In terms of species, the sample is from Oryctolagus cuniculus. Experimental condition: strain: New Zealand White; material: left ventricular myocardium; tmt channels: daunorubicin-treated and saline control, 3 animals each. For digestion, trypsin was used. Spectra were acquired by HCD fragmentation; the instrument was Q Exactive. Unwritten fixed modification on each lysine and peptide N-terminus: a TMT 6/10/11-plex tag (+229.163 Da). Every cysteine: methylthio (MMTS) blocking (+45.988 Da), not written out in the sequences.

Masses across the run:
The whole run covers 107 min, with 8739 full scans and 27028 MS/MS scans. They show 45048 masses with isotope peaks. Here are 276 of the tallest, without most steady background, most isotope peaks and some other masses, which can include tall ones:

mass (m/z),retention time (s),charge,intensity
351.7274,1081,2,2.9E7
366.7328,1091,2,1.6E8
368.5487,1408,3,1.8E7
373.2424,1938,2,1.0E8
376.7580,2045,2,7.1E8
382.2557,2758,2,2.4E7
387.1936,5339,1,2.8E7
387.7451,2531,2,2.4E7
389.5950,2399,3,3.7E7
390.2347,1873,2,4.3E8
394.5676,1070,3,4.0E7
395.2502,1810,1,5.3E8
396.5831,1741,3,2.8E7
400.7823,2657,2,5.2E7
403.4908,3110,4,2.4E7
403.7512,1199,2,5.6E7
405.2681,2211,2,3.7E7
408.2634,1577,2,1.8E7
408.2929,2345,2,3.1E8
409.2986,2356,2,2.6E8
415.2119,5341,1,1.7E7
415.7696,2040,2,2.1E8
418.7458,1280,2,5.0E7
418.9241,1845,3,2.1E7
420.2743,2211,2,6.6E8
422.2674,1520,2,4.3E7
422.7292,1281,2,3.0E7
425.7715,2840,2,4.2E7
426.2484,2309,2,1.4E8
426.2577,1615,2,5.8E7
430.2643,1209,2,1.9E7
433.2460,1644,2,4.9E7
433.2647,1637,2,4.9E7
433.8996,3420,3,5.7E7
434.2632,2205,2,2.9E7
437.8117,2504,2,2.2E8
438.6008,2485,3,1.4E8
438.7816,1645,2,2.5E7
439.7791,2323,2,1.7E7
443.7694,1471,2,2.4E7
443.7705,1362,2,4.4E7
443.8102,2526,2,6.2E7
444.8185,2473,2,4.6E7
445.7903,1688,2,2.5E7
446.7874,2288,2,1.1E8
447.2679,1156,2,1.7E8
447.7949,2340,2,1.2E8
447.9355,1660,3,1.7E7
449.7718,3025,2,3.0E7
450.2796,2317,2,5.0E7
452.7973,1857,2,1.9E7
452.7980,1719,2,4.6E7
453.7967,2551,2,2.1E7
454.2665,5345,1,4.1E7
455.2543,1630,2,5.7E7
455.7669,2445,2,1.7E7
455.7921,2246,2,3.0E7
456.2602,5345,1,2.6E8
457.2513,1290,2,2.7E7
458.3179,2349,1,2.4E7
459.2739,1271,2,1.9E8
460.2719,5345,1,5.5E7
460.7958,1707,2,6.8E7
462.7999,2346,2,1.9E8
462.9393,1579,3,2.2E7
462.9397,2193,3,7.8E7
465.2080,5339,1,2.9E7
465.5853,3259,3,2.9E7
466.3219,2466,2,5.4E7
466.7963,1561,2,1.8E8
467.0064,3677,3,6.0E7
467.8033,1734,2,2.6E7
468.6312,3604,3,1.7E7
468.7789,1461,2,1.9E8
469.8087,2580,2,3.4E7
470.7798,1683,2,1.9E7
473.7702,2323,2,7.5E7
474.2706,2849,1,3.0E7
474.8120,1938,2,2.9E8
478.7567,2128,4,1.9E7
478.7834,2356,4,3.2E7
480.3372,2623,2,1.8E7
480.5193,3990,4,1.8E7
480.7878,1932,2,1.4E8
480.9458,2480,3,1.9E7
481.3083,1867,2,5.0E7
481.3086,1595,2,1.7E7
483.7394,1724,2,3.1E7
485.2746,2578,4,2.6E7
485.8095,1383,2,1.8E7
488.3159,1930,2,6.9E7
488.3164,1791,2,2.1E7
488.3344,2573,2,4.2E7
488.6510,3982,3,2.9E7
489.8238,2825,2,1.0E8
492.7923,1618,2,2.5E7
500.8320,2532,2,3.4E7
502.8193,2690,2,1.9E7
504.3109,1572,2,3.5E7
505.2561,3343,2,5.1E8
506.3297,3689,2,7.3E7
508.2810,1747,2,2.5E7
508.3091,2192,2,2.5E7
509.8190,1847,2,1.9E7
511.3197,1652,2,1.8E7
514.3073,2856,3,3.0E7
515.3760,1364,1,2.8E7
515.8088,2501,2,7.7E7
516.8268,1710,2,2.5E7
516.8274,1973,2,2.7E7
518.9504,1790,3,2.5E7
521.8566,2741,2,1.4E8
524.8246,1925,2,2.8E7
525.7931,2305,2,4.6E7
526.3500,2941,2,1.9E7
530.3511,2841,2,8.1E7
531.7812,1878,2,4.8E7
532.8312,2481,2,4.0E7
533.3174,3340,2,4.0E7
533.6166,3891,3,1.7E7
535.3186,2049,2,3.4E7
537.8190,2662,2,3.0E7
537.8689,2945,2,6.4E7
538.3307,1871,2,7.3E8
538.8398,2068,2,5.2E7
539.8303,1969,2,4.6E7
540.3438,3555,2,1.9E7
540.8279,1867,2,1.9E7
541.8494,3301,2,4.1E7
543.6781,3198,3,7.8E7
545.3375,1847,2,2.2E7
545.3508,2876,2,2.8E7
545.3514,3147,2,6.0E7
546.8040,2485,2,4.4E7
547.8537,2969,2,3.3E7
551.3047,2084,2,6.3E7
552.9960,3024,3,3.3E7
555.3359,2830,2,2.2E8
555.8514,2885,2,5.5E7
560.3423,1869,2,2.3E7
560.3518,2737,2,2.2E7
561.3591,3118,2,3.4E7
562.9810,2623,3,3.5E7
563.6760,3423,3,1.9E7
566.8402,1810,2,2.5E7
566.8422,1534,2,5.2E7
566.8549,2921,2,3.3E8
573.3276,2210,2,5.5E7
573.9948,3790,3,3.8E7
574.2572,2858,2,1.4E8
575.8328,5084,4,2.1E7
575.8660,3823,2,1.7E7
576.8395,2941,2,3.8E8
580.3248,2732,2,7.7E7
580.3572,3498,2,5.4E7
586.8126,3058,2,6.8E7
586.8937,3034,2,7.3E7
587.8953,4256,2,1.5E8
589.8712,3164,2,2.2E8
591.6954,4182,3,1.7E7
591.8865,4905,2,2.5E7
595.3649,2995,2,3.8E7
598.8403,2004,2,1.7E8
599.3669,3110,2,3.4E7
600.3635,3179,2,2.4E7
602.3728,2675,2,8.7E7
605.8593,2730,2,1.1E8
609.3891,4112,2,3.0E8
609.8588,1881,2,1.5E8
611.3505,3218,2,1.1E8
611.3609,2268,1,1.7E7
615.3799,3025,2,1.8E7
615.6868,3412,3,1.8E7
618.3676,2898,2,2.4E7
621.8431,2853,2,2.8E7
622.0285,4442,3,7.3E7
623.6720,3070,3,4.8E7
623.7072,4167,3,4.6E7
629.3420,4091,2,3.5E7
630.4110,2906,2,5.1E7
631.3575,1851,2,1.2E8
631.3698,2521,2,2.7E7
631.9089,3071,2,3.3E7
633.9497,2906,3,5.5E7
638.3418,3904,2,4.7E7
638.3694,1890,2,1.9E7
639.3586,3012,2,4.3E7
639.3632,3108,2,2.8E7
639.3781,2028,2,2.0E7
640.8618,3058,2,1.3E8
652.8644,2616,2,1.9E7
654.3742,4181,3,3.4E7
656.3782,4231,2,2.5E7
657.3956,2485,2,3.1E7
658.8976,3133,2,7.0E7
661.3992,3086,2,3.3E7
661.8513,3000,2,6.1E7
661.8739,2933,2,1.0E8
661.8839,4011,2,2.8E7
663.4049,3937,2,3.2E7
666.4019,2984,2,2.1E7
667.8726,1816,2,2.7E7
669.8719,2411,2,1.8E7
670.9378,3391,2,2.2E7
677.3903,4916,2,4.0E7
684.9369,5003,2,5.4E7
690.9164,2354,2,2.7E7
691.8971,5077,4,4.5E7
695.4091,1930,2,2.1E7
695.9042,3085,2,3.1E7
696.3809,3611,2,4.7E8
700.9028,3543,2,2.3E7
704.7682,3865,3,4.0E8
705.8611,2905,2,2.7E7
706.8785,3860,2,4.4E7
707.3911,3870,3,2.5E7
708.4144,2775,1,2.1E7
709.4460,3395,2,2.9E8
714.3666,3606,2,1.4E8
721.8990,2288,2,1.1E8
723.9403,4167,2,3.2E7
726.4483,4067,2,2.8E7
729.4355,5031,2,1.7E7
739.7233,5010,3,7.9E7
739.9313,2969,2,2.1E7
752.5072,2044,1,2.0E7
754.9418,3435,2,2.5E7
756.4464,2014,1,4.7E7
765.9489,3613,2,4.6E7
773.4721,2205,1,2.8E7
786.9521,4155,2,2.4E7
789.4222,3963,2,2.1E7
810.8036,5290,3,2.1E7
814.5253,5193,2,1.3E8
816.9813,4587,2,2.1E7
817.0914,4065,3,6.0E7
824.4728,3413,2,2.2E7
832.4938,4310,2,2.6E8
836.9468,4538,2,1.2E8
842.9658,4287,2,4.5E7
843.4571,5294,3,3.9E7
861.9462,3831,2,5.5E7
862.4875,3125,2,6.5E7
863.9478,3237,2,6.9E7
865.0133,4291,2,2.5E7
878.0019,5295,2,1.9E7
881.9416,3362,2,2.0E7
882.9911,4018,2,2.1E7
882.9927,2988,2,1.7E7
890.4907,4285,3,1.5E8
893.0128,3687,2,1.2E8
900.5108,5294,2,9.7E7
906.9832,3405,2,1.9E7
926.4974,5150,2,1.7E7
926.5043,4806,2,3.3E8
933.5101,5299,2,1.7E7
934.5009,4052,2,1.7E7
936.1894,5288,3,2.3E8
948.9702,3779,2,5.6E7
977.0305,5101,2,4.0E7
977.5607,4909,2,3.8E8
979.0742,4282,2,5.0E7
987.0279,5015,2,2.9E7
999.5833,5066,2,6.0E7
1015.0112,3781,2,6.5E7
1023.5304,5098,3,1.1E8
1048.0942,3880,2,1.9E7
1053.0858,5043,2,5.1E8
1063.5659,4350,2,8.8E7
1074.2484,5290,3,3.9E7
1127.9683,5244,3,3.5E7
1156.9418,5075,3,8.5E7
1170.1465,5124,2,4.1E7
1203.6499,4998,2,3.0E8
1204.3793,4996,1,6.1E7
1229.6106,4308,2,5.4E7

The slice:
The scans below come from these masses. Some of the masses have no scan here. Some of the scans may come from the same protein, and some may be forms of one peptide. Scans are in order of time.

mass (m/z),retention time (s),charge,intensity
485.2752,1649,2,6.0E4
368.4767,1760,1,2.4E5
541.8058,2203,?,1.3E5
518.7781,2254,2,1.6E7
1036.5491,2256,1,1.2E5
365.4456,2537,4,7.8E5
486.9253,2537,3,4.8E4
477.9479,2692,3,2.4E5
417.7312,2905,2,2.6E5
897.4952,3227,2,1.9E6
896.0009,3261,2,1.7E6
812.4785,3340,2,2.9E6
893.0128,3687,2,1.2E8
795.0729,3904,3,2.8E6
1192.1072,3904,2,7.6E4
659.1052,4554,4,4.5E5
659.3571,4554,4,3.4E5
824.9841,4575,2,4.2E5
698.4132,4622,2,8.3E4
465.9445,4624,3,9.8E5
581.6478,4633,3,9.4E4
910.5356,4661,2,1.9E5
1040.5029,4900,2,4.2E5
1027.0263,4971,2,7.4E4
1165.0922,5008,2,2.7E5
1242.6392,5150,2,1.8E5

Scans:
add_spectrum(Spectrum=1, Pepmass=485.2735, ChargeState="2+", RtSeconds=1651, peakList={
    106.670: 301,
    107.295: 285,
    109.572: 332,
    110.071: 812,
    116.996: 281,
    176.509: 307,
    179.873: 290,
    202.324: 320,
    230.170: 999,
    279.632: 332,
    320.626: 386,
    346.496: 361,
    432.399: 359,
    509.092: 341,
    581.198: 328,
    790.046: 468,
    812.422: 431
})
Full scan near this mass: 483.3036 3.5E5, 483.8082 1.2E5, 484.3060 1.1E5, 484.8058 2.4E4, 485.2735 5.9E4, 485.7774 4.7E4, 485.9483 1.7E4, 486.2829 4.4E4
Ion assignments: nothing assigned
Candidates, best first: unidentified

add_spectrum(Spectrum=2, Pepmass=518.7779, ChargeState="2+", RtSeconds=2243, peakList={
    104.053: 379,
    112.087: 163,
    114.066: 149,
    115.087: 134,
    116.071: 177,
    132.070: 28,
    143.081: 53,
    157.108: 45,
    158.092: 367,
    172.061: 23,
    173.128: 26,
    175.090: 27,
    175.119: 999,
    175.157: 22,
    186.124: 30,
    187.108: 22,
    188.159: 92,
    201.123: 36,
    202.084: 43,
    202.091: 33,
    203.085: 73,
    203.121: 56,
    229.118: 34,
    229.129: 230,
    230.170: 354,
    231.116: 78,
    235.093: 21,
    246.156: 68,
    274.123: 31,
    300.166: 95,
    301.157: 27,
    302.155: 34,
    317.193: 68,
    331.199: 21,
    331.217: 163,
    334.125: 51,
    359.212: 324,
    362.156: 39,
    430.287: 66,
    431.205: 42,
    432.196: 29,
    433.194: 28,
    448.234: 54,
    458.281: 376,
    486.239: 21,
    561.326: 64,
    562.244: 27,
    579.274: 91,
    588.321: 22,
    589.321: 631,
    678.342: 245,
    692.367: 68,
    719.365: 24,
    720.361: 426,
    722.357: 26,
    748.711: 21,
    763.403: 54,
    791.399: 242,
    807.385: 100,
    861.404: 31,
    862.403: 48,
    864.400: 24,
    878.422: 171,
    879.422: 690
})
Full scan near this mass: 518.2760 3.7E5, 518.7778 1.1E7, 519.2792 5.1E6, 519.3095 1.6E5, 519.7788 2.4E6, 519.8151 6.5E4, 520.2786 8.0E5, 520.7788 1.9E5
Ion assignments: 175.119 = y1 +R; 246.156 = y2 +A; 317.193 = y3 +A; 448.234 = y4 +M; 579.274 = y5 +M; 678.342 = y6 +V; 359.212 = b1 +E; 458.281 = b2 +V; 589.321 = b3 +M; 720.361 = b4 +M; 791.399 = b5 +A; 157.108 = y1-H2O; 158.092 = y1-NH3; 229.129 = y2-NH3; 300.166 = y3-NH3; 431.205 = y4-NH3; 562.244 = y5-NH3; 331.217 = a1; 430.287 = a2; 561.326 = a3; 692.367 = a4; 763.403 = a5; 115.087 = int AA-CO; 143.081 = int AA; 175.090 = int MA-CO; 203.085 = int MA; 203.121 = int VM-CO; 231.116 = int VM; 274.123 = int MAA; 334.125 = int MMA; 362.156 = int VMM; 433.194 = int VMMA; 104.053 = imm. M; 112.087 = imm. R-NH3; 230.170 = intact tag
Candidates, best first:
- EVMMAAR | 0.99
Source protein: Cytochrome c oxidase subunit 5B, mitochondrial (COX5B, G1TCZ0)

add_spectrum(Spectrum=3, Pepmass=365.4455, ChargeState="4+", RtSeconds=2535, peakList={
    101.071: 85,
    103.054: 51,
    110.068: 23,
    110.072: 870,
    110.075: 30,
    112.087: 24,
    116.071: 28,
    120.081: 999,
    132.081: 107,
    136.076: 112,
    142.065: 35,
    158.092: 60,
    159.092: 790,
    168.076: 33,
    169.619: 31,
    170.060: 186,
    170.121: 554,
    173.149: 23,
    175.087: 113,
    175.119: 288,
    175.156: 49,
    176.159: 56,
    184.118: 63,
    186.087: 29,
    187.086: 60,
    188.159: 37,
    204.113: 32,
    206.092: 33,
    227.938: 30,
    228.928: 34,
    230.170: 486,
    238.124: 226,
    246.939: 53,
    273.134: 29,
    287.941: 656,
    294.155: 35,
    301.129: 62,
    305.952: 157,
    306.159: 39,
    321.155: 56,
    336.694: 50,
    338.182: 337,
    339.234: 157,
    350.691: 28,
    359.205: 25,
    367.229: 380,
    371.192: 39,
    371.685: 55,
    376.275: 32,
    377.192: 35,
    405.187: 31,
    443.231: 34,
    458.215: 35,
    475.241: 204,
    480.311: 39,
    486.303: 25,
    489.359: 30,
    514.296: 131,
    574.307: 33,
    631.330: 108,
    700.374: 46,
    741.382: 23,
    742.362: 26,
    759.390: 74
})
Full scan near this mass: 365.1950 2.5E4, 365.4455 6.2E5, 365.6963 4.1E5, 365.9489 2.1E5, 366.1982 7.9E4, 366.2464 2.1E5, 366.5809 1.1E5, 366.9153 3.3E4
Ion assignments: 175.119 = y1 +R; 338.182 = y2 +Y; 475.241 = y3 +H; 238.124 = y3^2; 574.307 = y4 +V; 631.330 = y5 +G; 759.390 = y6 +Q; 367.229 = b1 +H; 184.118 = b1^2; 514.296 = b2 +F; 700.374 = b3 +W; 350.691 = b3^2; 443.231 = b5^2 +QG; 158.092 = y1-NH3; 321.155 = y2-NH3; 458.215 = y3-NH3; 742.362 = y6-NH3; 371.685 = y6-NH3^2; 339.234 = a1; 486.303 = a2; 186.087 = int QG; 273.134 = int HY-CO; 294.155 = int GVH; 301.129 = int HY; 101.071 = imm. Q; 110.072 = imm. H; 112.087 = imm. R-NH3; 120.081 = imm. F; 136.076 = imm. Y; 159.092 = imm. W; 230.170 = intact tag
Candidates, best first:
- HFWQGVHYR | 0.99
Source protein: NAD(P)H oxidoreductase RTN4IP1, mitochondrial (RTN4IP1, A0A5F9D5D1)

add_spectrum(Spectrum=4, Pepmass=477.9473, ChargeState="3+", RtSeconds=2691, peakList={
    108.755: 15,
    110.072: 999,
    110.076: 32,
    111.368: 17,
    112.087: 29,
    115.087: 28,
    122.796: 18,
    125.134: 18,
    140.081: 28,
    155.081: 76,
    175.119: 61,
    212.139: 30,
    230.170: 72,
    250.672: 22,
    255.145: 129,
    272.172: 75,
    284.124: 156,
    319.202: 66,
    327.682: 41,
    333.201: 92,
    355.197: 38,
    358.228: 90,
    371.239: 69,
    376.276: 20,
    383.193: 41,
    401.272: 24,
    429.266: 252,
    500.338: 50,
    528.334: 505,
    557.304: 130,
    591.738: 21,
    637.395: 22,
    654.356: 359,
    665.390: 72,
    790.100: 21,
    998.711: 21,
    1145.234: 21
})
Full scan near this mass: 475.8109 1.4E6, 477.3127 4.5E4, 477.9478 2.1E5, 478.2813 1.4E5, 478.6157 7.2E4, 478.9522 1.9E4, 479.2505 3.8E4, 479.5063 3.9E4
Ion assignments: 175.119 = y1 +R; 272.172 = y2 +P; 371.239 = y3 +V; 557.304 = y5 +GE; 654.356 = y6 +P; 327.682 = y6^2; 358.228 = b1 +Q; 429.266 = b2 +A; 528.334 = b3 +V; 665.390 = b4 +H; 333.201 = b4^2; 255.145 = y2-NH3; 401.272 = a2; 500.338 = a3; 637.395 = a4; 155.081 = int PG; 284.124 = int PGE; 383.193 = int PGEV; 110.072 = imm. H; 112.087 = imm. R-NH3; 230.170 = intact tag
Candidates, best first:
- QAVHIPGEVPR | 0.99
Source protein: sn-1-specific diacylglycerol lipase ABHD11 (ABHD11, G1T134)

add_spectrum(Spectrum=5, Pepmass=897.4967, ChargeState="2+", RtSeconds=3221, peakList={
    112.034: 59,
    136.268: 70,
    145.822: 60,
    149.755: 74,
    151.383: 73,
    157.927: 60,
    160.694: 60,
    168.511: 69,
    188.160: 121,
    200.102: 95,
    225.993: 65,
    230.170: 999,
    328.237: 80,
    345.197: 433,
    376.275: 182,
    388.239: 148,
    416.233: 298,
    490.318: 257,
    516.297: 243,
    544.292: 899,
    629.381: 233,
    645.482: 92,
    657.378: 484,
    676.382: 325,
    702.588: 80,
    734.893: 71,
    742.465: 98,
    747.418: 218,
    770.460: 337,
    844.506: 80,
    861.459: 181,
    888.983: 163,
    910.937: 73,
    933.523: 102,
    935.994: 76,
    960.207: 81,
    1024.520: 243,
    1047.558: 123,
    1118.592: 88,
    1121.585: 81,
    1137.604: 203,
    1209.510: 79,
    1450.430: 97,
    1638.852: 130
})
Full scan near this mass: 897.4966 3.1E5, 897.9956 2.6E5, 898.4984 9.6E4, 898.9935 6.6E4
Ion assignments: 376.275 = y1 +K; 490.318 = y2 +N; 676.382 = y4 +GE; 747.418 = y5 +A; 861.459 = y6 +N; 1024.520 = y7 +Y; 1137.604 = y8 +L; 345.197 = b1 +D; 416.233 = b2 +A; 544.292 = b3 +Q; 657.378 = b4 +I; 770.460 = b5 +L; 933.523 = b6 +Y; 1047.558 = b7 +N; 1118.592 = b8 +A; 388.239 = a2; 516.297 = a3; 629.381 = a4; 742.465 = a5; 888.983 = precursor-NH3^2; 200.102 = int AQ; 230.170 = intact tag
Candidates, best first:
- DAQILYNAGENK | 0.99
Source protein: Annexin (ANXA3, G1TEM7)

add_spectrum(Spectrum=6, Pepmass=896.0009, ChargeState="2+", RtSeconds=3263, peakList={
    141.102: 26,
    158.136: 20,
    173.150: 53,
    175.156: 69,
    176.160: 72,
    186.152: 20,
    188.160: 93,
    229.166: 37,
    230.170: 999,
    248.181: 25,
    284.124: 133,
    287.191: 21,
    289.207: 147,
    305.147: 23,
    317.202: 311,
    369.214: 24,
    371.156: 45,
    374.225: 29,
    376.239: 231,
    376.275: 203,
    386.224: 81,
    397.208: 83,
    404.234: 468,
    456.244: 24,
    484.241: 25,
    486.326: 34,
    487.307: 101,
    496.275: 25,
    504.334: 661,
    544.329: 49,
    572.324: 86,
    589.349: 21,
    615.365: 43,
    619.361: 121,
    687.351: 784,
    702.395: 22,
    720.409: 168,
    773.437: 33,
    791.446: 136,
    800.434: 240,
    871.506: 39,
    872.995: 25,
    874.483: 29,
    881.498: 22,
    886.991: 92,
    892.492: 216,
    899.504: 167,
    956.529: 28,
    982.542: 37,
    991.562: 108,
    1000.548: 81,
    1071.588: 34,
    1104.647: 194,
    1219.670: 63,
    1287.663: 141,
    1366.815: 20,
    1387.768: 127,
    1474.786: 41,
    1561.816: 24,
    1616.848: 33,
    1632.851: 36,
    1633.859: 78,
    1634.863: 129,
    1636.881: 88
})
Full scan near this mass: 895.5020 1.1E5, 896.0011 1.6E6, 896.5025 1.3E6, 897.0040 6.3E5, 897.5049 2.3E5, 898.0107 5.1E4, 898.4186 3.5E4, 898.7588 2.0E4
Ion assignments: 376.275 = y1 +K; 504.334 = y2 +Q; 619.361 = y3 +D; 720.409 = y4 +T; 791.446 = y5 +A; 892.492 = y6 +T; 991.562 = y7 +V; 1104.647 = y8 +L; 1219.670 = y9 +D; 1387.768 = y11 +PA; 1474.786 = y12 +S; 317.202 = b1 +S; 404.234 = b2 +S; 572.324 = b4 +PA; 687.351 = b5 +D; 800.434 = b6 +L; 899.504 = b7 +V; 1000.548 = b8 +T; 1071.588 = b9 +A; 1287.663 = b11 +TD; 486.326 = y2-H2O; 487.307 = y2-NH3; 702.395 = y4-H2O; 773.437 = y5-H2O; 874.483 = y6-H2O; 386.224 = b2-H2O; 881.498 = b7-H2O; 982.542 = b8-H2O; 289.207 = a1; 376.239 = a2; 544.329 = a4; 871.506 = a7; 886.991 = precursor-H2O^2; 284.124 = int PAD; 371.156 = int SPAD; 397.208 = int PADL; 496.275 = int PADLV; 230.170 = intact tag
Candidates, best first:
- SSPADLVTATDQK | 0.99
Source protein: Inositol monophosphatase 1 (IMPA1, G1T7L5)

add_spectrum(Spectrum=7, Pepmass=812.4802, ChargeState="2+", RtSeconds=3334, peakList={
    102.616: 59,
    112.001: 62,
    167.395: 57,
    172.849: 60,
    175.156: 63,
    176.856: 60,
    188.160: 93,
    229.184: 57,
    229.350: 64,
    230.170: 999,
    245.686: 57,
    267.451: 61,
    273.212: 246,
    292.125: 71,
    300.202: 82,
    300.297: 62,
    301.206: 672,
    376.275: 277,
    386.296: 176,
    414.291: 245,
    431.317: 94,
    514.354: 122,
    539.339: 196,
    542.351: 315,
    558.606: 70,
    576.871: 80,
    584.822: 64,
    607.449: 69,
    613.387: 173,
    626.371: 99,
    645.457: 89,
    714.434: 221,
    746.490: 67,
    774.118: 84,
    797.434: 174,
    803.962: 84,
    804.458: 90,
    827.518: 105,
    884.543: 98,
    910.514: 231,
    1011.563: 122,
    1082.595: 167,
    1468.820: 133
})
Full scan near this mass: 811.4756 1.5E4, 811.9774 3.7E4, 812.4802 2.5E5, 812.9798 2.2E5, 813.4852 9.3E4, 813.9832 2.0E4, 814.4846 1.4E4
Ion assignments: 376.275 = y1 +K; 539.339 = y2 +Y; 626.371 = y3 +S; 797.434 = y5 +GN; 910.514 = y6 +L; 1011.563 = y7 +T; 1082.595 = y8 +A; 301.206 = b1 +A; 414.291 = b2 +L; 542.351 = b3 +Q; 613.387 = b4 +A; 714.434 = b5 +T; 827.518 = b6 +L; 884.543 = b7 +G; 273.212 = a1; 386.296 = a2; 514.354 = a3; 803.962 = precursor-NH3^2; 230.170 = intact tag; 804.458 = precursor-NH3^2 iso1
Candidates, best first:
- ALQATLGNSYK | 0.99
Source protein: Lysosome-associated membrane glycoprotein 1 (LAMP1, G1TRZ2)

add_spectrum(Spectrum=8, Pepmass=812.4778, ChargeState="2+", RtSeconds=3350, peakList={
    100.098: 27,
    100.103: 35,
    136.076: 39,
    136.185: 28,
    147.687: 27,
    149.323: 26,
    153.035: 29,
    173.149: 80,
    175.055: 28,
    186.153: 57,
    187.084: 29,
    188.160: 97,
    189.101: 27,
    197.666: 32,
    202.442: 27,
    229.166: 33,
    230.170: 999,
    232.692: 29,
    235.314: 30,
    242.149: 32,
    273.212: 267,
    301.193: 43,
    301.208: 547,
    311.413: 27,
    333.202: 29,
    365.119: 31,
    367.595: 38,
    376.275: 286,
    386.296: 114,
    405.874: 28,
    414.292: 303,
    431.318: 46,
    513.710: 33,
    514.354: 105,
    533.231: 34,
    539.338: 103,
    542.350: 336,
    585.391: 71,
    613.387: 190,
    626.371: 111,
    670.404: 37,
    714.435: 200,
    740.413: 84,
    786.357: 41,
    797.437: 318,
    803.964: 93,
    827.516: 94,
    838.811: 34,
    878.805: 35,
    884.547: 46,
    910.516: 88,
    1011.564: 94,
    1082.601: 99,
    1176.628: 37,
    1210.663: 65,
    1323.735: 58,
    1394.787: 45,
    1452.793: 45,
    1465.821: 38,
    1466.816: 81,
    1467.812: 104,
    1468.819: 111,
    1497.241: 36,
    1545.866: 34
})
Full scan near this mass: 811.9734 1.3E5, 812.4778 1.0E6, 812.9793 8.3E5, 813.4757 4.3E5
The same precursor as scan 7 and at about the same time. The peaks in common include scan 7's b7, y1, y2, y3, y5, y6, y7 and y8.
Ion assignments: 376.275 = y1 +K; 539.338 = y2 +Y; 626.371 = y3 +S; 740.413 = y4 +N; 797.437 = y5 +G; 910.516 = y6 +L; 1011.564 = y7 +T; 1082.601 = y8 +A; 1210.663 = y9 +Q; 1323.735 = y10 +L; 301.208 = b1 +A; 414.292 = b2 +L; 542.350 = b3 +Q; 613.387 = b4 +A; 714.435 = b5 +T; 827.516 = b6 +L; 884.547 = b7 +G; 273.212 = a1; 386.296 = a2; 514.354 = a3; 585.391 = a4; 803.964 = precursor-NH3^2; 242.149 = int LQ; 136.076 = imm. Y; 230.170 = intact tag
Candidates, best first:
- ALQATLGNSYK | 0.99
Source protein: Lysosome-associated membrane glycoprotein 1 (LAMP1, G1TRZ2)

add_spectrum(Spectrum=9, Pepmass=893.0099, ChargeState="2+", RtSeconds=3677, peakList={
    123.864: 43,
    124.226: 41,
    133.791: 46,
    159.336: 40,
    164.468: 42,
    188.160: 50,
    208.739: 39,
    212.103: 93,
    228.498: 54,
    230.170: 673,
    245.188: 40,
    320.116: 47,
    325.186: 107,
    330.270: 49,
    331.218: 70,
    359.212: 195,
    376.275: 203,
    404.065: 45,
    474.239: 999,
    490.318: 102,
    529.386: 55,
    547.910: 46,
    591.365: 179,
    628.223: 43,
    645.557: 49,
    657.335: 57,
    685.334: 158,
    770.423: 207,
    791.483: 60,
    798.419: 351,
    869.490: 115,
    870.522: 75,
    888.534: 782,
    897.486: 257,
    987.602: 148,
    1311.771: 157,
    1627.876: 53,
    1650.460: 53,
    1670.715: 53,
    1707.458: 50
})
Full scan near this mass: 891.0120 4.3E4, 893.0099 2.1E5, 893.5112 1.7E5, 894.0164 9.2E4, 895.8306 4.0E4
Ion assignments: 376.275 = y1 +K; 490.318 = y2 +N; 591.365 = y3 +T; 791.483 = y5 +SI; 888.534 = y6 +P; 987.602 = y7 +V; 1311.771 = y10 +PNL; 359.212 = b1 +E; 474.239 = b2 +D; 685.334 = b4 +PN; 798.419 = b5 +L; 897.486 = b6 +V; 870.522 = y6-H2O; 331.218 = a1; 657.335 = a4; 770.423 = a5; 869.490 = a6; 212.103 = int PN; 325.186 = int PNL; 230.170 = intact tag
Candidates, best first:
- EDPNLVPSITNK | 0.99
Source protein: Cytochrome c oxidase subunit 5B, mitochondrial (COX5B, G1TCZ0)

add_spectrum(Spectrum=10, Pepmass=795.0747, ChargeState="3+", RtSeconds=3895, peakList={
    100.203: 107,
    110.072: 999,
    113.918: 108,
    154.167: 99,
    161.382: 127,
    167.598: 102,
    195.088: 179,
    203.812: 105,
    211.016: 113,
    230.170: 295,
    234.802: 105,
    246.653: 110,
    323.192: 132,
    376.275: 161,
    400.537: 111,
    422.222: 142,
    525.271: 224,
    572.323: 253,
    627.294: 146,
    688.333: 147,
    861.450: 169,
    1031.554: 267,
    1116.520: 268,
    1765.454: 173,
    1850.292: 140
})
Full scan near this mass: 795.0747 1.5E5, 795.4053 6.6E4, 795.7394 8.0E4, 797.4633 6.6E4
Ion assignments: 376.275 = y1 +K; 525.271 = y2 +C; 688.333 = y3 +Y; 1116.520 = y7; 627.294 = y8^2 +H; 572.323 = b3 +NLD; 861.450 = b6 +STT; 1031.554 = b8 +VA; 195.088 = int HG; 110.072 = imm. H; 230.170 = intact tag
Candidates, best first:
- NLDSTTVAVHGEEIYCK | 0.99
Source protein: Cysteine and glycine-rich protein 1 (CSRP1, G1SZ00)

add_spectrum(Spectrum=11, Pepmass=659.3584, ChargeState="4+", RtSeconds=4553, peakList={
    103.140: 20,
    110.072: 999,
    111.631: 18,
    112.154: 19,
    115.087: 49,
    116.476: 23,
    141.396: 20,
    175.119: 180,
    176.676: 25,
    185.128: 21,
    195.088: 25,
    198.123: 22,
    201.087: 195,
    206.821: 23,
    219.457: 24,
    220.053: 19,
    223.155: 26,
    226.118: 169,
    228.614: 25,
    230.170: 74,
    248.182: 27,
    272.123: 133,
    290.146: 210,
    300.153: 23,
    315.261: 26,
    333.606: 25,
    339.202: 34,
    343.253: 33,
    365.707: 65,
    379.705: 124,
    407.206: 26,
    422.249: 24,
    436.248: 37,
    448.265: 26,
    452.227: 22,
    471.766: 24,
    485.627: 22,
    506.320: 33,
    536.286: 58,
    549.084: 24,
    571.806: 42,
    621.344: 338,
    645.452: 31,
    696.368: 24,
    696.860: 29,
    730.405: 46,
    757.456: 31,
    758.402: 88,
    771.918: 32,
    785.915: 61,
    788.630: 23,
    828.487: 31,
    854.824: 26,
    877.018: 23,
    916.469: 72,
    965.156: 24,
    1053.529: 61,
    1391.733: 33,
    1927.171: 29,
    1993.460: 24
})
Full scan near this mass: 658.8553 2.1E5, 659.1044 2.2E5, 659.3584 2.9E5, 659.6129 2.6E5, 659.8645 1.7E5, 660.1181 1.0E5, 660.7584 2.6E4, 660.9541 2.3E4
Ion assignments: 175.119 = y1 +R; 290.146 = y2 +D; 730.405 = y6; 365.707 = y6^2; 916.469 = y8 +GE; 1053.529 = y9 +H; 1391.733 = y12 +PQL; 696.368 = y12^2; 343.253 = b1 +L; 506.320 = b2 +Y; 621.344 = b3 +D; 758.402 = b4 +H; 379.705 = b4^2; 436.248 = b5^2 +I; 471.766 = b6^2 +A; 536.286 = b7^2 +E; 571.806 = b8^2 +A; 315.261 = a1; 185.128 = int IA; 195.088 = int HG; 198.123 = int PQ-CO; 201.087 = int AE; 226.118 = int PQ; 272.123 = int AEA; 300.153 = int EAV; 339.202 = int PQL; 110.072 = imm. H; 230.170 = intact tag
Candidates, best first:
- LYDHIAEAVPQLHGELVLDDR at M+2 | 0.99
Source protein: Probable proline--tRNA ligase, mitochondrial (PARS2, G1SEL9)

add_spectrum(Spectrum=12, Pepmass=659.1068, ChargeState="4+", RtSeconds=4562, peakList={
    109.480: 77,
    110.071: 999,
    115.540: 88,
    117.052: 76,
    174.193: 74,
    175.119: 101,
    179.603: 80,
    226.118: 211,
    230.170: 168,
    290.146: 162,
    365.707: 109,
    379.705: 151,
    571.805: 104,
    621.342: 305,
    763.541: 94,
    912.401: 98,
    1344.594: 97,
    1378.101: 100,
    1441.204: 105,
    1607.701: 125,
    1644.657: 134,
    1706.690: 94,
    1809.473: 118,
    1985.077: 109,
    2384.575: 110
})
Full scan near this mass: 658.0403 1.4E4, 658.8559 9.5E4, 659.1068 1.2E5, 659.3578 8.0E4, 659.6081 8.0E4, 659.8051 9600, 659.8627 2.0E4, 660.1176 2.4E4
Ion assignments: 175.119 = y1 +R; 290.146 = y2 +D; 365.707 = y6^2; 621.342 = b3 +LYD; 379.705 = b4^2 +H; 571.805 = b8^2; 226.118 = int PQ; 110.071 = imm. H; 230.170 = intact tag
Candidates, best first:
- LYDHIAEAVPQLHGELVLDDR at M+1 | 0.90
Source protein: Probable proline--tRNA ligase, mitochondrial (PARS2, G1SEL9)

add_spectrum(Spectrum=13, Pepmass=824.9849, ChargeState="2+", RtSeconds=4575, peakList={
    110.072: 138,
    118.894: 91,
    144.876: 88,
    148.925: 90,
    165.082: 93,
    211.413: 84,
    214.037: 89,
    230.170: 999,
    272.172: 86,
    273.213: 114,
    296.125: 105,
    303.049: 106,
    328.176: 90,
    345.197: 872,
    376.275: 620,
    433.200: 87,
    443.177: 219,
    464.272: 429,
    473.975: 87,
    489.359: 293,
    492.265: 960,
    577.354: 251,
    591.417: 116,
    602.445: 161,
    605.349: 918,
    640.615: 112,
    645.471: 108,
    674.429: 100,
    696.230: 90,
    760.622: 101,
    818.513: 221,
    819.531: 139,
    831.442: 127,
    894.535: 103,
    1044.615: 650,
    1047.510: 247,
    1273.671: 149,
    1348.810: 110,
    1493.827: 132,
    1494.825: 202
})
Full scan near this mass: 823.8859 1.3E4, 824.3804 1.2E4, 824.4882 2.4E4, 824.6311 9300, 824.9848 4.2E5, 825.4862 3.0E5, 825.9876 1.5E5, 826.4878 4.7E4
Ion assignments: 376.275 = y1 +K; 489.359 = y2 +L; 602.445 = y3 +I; 818.513 = y5 +SE; 1044.615 = y7 +PE; 345.197 = b1 +D; 492.265 = b2 +F; 605.349 = b3 +L; 831.442 = b5 +PE; 1047.510 = b7 +SE; 1273.671 = b9 +IL; 464.272 = a2; 577.354 = a3; 443.177 = int PESE; 230.170 = intact tag
Candidates, best first:
- DFLPESEILK | 0.99
Source protein: Lipase (LIPA, G1SFN1)

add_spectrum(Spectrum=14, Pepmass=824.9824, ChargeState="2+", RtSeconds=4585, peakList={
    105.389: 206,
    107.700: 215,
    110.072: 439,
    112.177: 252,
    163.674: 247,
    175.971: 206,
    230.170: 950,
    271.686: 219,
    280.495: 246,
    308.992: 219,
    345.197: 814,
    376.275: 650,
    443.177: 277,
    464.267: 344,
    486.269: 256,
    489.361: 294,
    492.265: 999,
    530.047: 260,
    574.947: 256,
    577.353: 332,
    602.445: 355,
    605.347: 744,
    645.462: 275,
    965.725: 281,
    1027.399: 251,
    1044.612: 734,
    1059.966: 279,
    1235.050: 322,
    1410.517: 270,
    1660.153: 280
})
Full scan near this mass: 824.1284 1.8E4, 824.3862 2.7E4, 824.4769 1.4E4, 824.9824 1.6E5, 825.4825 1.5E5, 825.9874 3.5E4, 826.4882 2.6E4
Same precursor as scan 13 and at about the same time. Shared peaks include scan 13's b1, b2, b3, y1, y2, y3 and y7.
Ion assignments: 376.275 = y1 +K; 489.361 = y2 +L; 602.445 = y3 +I; 1044.612 = y7; 345.197 = b1 +D; 492.265 = b2 +F; 605.347 = b3 +L; 464.267 = a2; 577.353 = a3; 443.177 = int PESE; 230.170 = intact tag
Candidates, best first:
- DFLPESEILK | 0.99
Source protein: Lipase (LIPA, G1SFN1)

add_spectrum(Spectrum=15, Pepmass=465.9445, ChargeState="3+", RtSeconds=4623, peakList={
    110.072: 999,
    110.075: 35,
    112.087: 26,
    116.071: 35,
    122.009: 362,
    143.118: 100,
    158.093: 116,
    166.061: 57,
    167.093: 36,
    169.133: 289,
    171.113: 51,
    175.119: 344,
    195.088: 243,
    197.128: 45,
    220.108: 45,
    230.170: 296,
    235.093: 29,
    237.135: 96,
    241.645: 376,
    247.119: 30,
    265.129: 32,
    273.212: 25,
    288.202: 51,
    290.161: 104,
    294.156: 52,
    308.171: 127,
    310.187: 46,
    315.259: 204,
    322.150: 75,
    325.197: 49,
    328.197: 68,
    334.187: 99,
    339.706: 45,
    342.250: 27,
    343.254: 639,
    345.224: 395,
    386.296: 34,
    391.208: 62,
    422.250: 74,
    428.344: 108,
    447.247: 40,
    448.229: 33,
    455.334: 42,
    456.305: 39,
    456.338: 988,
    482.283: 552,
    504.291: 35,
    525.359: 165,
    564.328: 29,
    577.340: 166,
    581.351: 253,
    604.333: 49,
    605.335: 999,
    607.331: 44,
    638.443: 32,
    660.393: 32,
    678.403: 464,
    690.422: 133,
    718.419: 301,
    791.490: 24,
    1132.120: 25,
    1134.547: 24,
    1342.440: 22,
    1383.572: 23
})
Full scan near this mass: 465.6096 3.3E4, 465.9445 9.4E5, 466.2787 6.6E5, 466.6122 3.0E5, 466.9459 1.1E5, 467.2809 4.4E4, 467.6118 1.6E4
Ion assignments: 175.119 = y1 +R; 288.202 = y2 +I; 345.224 = y3 +G; 482.283 = y4 +H; 241.645 = y4^2; 581.351 = y5 +V; 678.403 = y6 +P; 339.706 = y6^2; 791.490 = y7 +I; 343.254 = b1 +L; 456.338 = b2 +L; 605.335 = b3 +C; 718.419 = b4 +I; 158.093 = y1-NH3; 328.197 = y3-NH3; 564.328 = y5-NH3; 315.259 = a1; 428.344 = a2; 577.340 = a3; 690.422 = a4; 143.118 = int GI-CO; 167.093 = int HG-CO; 169.133 = int PV-CO; 171.113 = int GI; 195.088 = int HG; 197.128 = int PV; 237.135 = int VH; 294.156 = int VHG; 308.171 = int HGI; 334.187 = int PVH; 391.208 = int PVHG; 504.291 = int PVHGI; 110.072 = imm. H; 112.087 = imm. R-NH3; 230.170 = intact tag
Candidates, best first:
- LLCIPVHGIR | 0.99
Source protein: Inositol monophosphatase 1 (IMPA1, G1T7L5)

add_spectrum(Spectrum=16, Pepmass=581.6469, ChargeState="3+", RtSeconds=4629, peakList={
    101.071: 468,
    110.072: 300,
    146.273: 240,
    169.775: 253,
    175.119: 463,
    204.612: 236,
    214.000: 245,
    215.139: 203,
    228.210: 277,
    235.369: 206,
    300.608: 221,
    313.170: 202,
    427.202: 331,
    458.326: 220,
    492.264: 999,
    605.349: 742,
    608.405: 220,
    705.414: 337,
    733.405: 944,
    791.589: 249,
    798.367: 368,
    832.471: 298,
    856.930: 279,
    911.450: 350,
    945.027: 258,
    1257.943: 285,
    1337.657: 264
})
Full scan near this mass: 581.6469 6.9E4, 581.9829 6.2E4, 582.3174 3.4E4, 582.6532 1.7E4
Ion assignments: 175.119 = y1 +R; 427.202 = y3 +HD; 798.367 = y6 +EIE; 911.450 = y7 +L; 492.264 = b2 +DF; 605.349 = b3 +L; 733.405 = b4 +Q; 832.471 = b5 +V; 705.414 = a4; 101.071 = imm. Q; 110.072 = imm. H
Candidates, best first:
- DFLQVLEIEHDR | 0.99
Source protein: Lariat debranching enzyme (DBR1, G1T8S9)

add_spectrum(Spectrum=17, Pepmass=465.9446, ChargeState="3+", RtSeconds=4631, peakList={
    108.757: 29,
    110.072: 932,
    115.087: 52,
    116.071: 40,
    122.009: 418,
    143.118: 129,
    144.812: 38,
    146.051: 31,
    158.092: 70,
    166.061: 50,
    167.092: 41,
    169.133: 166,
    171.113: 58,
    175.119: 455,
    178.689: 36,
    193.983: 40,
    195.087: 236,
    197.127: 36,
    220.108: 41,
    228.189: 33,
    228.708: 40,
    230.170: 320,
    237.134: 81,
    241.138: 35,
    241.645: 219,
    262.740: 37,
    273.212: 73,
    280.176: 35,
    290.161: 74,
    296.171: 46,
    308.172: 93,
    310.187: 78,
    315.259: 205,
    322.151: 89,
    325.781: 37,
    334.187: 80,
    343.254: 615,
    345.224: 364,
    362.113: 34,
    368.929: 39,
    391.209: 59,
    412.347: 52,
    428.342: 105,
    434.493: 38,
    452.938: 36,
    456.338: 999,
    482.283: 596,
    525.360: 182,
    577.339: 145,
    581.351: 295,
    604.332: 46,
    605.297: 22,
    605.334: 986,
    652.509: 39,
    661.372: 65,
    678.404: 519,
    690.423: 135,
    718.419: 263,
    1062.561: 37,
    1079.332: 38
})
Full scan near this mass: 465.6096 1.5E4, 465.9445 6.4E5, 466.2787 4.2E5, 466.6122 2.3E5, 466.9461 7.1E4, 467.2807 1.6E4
The same precursor as scan 15 and at about the same time. Recurring here: scan 15's b3, b4, y1, y3, y4, y4^2, y5 and y6.
Ion assignments: 175.119 = y1 +R; 345.224 = y3 +GI; 482.283 = y4 +H; 241.645 = y4^2; 581.351 = y5 +V; 678.404 = y6 +P; 343.254 = b1 +L; 456.338 = b2 +L; 605.334 = b3 +C; 718.419 = b4 +I; 158.092 = y1-NH3; 661.372 = y6-NH3; 315.259 = a1; 428.342 = a2; 577.339 = a3; 690.423 = a4; 143.118 = int GI-CO; 167.092 = int HG-CO; 169.133 = int PV-CO; 171.113 = int GI; 195.087 = int HG; 197.127 = int PV; 237.134 = int VH; 308.172 = int HGI; 334.187 = int PVH; 391.209 = int PVHG; 110.072 = imm. H; 230.170 = intact tag
Candidates, best first:
- LLCIPVHGIR | 0.99
Source protein: Inositol monophosphatase 1 (IMPA1, G1T7L5)

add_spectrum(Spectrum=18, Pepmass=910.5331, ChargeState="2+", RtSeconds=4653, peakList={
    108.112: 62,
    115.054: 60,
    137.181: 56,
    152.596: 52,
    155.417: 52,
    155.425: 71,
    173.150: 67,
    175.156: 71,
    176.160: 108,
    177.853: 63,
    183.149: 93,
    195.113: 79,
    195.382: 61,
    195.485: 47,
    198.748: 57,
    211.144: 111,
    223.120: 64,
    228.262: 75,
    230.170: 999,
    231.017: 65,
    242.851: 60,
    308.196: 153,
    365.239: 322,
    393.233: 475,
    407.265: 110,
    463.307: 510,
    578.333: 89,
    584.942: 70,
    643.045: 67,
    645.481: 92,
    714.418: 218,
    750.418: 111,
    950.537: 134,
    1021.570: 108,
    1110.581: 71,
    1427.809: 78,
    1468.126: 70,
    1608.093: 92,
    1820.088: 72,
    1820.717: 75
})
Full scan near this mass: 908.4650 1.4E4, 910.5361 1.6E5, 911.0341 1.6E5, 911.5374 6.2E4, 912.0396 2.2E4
Ion assignments: 463.307 = y2 +SK; 578.333 = y3 +D; 750.418 = y5 +TA; 950.537 = y7 +SL; 1021.570 = y8 +A; 714.418 = y12^2; 393.233 = b1 +Y; 365.239 = a1; 308.196 = int PPI; 407.265 = int PPIV; 230.170 = intact tag
Candidates, best first:
- YPPIVASLTADSK | 0.99
Source protein: Mitochondrial ribosomal protein S30 (MRPS30, G1SLA5)

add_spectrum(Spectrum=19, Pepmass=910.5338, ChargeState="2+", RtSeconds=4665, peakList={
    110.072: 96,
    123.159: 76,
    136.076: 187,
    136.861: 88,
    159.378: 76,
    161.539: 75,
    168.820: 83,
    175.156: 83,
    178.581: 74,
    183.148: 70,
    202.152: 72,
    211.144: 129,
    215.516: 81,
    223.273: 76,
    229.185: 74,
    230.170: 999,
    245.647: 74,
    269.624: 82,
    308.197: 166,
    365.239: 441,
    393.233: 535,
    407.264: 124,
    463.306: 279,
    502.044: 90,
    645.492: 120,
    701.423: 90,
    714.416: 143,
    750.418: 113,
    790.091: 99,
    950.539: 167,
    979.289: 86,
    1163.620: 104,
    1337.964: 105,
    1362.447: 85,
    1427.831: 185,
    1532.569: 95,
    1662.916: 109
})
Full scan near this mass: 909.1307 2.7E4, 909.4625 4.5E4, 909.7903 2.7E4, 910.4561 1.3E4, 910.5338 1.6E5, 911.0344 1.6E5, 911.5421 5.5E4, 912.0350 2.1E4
The same precursor as scan 18 and at about the same time. The peaks in common include that scan's b1, y2, y5, y7 and y12^2.
Ion assignments: 463.306 = y2 +SK; 750.418 = y5 +TAD; 950.539 = y7 +SL; 1427.831 = y12; 714.416 = y12^2; 393.233 = b1 +Y; 365.239 = a1; 308.197 = int PPI; 407.264 = int PPIV; 136.076 = imm. Y; 230.170 = intact tag
Candidates, best first:
- YPPIVASLTADSK | 0.90
Source protein: Mitochondrial ribosomal protein S30 (MRPS30, G1SLA5)

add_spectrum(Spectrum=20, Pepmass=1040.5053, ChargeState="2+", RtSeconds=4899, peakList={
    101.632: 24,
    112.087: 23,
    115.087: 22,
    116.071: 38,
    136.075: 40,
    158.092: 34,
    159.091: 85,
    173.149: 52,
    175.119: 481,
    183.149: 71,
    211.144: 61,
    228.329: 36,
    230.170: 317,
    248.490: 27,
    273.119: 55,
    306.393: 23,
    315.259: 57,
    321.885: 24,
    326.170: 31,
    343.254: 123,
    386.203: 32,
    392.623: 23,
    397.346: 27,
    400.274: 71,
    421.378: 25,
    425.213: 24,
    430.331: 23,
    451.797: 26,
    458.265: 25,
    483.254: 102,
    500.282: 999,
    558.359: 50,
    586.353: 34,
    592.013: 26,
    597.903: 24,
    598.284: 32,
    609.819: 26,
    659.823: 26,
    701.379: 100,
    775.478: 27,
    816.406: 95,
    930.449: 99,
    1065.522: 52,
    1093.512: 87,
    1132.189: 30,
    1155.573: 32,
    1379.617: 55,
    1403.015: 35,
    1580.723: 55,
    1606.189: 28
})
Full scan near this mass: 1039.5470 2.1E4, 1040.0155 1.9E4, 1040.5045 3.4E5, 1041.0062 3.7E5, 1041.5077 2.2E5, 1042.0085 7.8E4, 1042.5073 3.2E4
Ion assignments: 175.119 = y1 +R; 500.282 = y4 +PLD; 1379.617 = y11; 343.254 = b1 +L; 400.274 = b2 +G; 586.353 = b3 +W; 701.379 = b4 +D; 816.406 = b5 +D; 930.449 = b6 +N; 1093.512 = b7 +Y; 1580.723 = b11; 158.092 = y1-NH3; 273.119 = y2-NH3; 386.203 = y3-NH3; 483.254 = y4-NH3; 598.284 = y5-NH3; 315.259 = a1; 558.359 = a3; 1065.522 = a7; 183.149 = int PL-CO; 211.144 = int PL; 326.170 = int DPL; 112.087 = imm. R-NH3; 136.075 = imm. Y; 159.091 = imm. W; 230.170 = intact tag
Candidates, best first:
- LGWDDNYWSVDPLDR | 0.99
Source protein: Gelsolin (GSN, A0A5F9C0T5)

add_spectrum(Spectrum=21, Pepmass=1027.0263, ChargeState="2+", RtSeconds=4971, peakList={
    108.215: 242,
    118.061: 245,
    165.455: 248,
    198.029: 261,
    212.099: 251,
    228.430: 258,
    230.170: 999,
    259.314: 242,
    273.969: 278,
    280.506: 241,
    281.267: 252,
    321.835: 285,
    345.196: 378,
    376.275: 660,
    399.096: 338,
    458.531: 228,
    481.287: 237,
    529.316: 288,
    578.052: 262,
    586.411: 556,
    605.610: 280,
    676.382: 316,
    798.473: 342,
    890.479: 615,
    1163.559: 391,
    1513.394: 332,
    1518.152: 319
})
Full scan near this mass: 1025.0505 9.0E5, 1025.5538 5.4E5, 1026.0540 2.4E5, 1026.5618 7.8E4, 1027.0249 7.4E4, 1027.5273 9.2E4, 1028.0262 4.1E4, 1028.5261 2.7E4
Ion assignments: 376.275 = y1 +K; 586.411 = y3 +PL; 1163.559 = y8; 345.196 = b1 +D; 529.316 = b3 +LA; 676.382 = b4 +F; 890.479 = b6 +VD; 230.170 = intact tag
Candidates, best first:
- DLAFVDPDDCTPLK | 0.90
Source protein: Metal transporter (CNNM2, A0A5F9CCU5)

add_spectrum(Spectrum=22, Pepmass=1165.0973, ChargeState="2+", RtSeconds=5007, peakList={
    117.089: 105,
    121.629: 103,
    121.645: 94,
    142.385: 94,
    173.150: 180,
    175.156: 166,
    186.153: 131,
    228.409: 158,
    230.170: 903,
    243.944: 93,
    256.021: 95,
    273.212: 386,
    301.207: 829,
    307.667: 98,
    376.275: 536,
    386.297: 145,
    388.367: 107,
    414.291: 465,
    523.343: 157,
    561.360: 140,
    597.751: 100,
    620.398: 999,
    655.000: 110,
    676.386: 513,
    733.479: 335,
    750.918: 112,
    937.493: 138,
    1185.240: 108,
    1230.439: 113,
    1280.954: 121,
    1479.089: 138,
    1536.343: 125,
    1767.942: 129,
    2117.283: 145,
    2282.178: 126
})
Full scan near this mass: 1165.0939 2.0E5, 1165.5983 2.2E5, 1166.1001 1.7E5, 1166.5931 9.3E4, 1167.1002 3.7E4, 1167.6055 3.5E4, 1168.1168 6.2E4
Ion assignments: 376.275 = y1 +K; 523.343 = y2 +F; 620.398 = y3 +P; 733.479 = y4 +L; 301.207 = b1 +A; 414.291 = b2 +L; 561.360 = b3 +F; 676.386 = b4 +D; 937.493 = b6 +FN; 273.212 = a1; 386.297 = a2; 230.170 = intact tag
Candidates, best first:
- ALFDFNGNDEEDLPFK | 0.99
Source protein: 14-3-3 protein epsilon (YWHAE, A0A5F9DHA9)

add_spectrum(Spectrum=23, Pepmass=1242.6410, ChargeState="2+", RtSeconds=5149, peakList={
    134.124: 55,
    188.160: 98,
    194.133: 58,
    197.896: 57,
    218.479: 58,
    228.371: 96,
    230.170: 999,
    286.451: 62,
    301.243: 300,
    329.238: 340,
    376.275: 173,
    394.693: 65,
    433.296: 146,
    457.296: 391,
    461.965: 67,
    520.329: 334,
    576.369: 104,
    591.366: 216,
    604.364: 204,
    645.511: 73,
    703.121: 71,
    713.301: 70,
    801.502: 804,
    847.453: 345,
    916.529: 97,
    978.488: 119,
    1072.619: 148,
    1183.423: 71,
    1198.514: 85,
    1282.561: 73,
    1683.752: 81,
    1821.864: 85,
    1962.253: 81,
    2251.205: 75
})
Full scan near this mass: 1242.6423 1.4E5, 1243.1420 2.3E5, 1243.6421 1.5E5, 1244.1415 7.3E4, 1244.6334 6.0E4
Ion assignments: 376.275 = y1 +K; 433.296 = y2 +G; 520.329 = y3 +S; 591.366 = y4 +A; 801.502 = y6 +PL; 916.529 = y7 +D; 1072.619 = y9 +GV; 329.238 = b1 +V; 457.296 = b2 +Q; 604.364 = b3 +F; 847.453 = b5 +QD; 978.488 = b6 +M; 1198.514 = b8 +CA; 301.243 = a1; 576.369 = a3; 230.170 = intact tag
Candidates, best first:
- VQFQDMCATIGVDPLASGK | 0.99
Source protein: Vacuolar-sorting protein SNF8 (SNF8, G1SWN1)

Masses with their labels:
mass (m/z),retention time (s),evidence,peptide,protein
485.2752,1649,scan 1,not assigned,-
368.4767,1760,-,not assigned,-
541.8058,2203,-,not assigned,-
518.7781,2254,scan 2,EVMMAAR,COX5B
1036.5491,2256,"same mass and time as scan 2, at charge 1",EVMMAAR,COX5B
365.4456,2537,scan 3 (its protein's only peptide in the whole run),HFWQGVHYR,RTN4IP1 (rests on one peptide)
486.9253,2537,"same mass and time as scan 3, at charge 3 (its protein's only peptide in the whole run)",HFWQGVHYR,RTN4IP1 (rests on one peptide)
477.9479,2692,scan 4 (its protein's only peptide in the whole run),QAVHIPGEVPR,ABHD11 (rests on one peptide)
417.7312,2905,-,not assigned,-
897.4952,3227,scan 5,DAQILYNAGENK,ANXA3
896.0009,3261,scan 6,SSPADLVTATDQK,IMPA1
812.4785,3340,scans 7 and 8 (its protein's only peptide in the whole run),ALQATLGNSYK,LAMP1 (rests on one peptide)
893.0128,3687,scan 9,EDPNLVPSITNK,COX5B
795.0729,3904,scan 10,NLDSTTVAVHGEEIYCK,CSRP1
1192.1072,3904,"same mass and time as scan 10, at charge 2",NLDSTTVAVHGEEIYCK,CSRP1
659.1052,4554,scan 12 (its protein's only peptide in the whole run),LYDHIAEAVPQLHGELVLDDR at M+1,PARS2 (rests on one peptide)
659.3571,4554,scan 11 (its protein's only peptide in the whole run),LYDHIAEAVPQLHGELVLDDR at M+2,PARS2 (rests on one peptide)
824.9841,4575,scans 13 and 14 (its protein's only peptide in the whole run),DFLPESEILK,LIPA (rests on one peptide)
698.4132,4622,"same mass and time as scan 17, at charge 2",LLCIPVHGIR,IMPA1
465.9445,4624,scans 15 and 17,LLCIPVHGIR,IMPA1
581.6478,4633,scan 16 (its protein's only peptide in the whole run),DFLQVLEIEHDR,DBR1 (rests on one peptide)
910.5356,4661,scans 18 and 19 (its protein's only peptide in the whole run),YPPIVASLTADSK,MRPS30 (rests on one peptide)
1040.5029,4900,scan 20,LGWDDNYWSVDPLDR,GSN
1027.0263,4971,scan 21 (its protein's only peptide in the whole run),DLAFVDPDDCTPLK,CNNM2 (rests on one peptide)
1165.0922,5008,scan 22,ALFDFNGNDEEDLPFK,YWHAE
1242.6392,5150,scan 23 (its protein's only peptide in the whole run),VQFQDMCATIGVDPLASGK,SNF8 (rests on one peptide)

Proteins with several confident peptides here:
- Scans 2 and 9: 2 peptides of Cytochrome c oxidase subunit 5B, mitochondrial (COX5B, G1TCZ0). These scans cover residues 50-56 and 75-86 of its 129 residues.
- Scans 6, 15 and 17: 2 peptides of Inositol monophosphatase 1 (IMPA1, G1T7L5). These scans cover residues 198-210 and 343-352 of its 438 residues.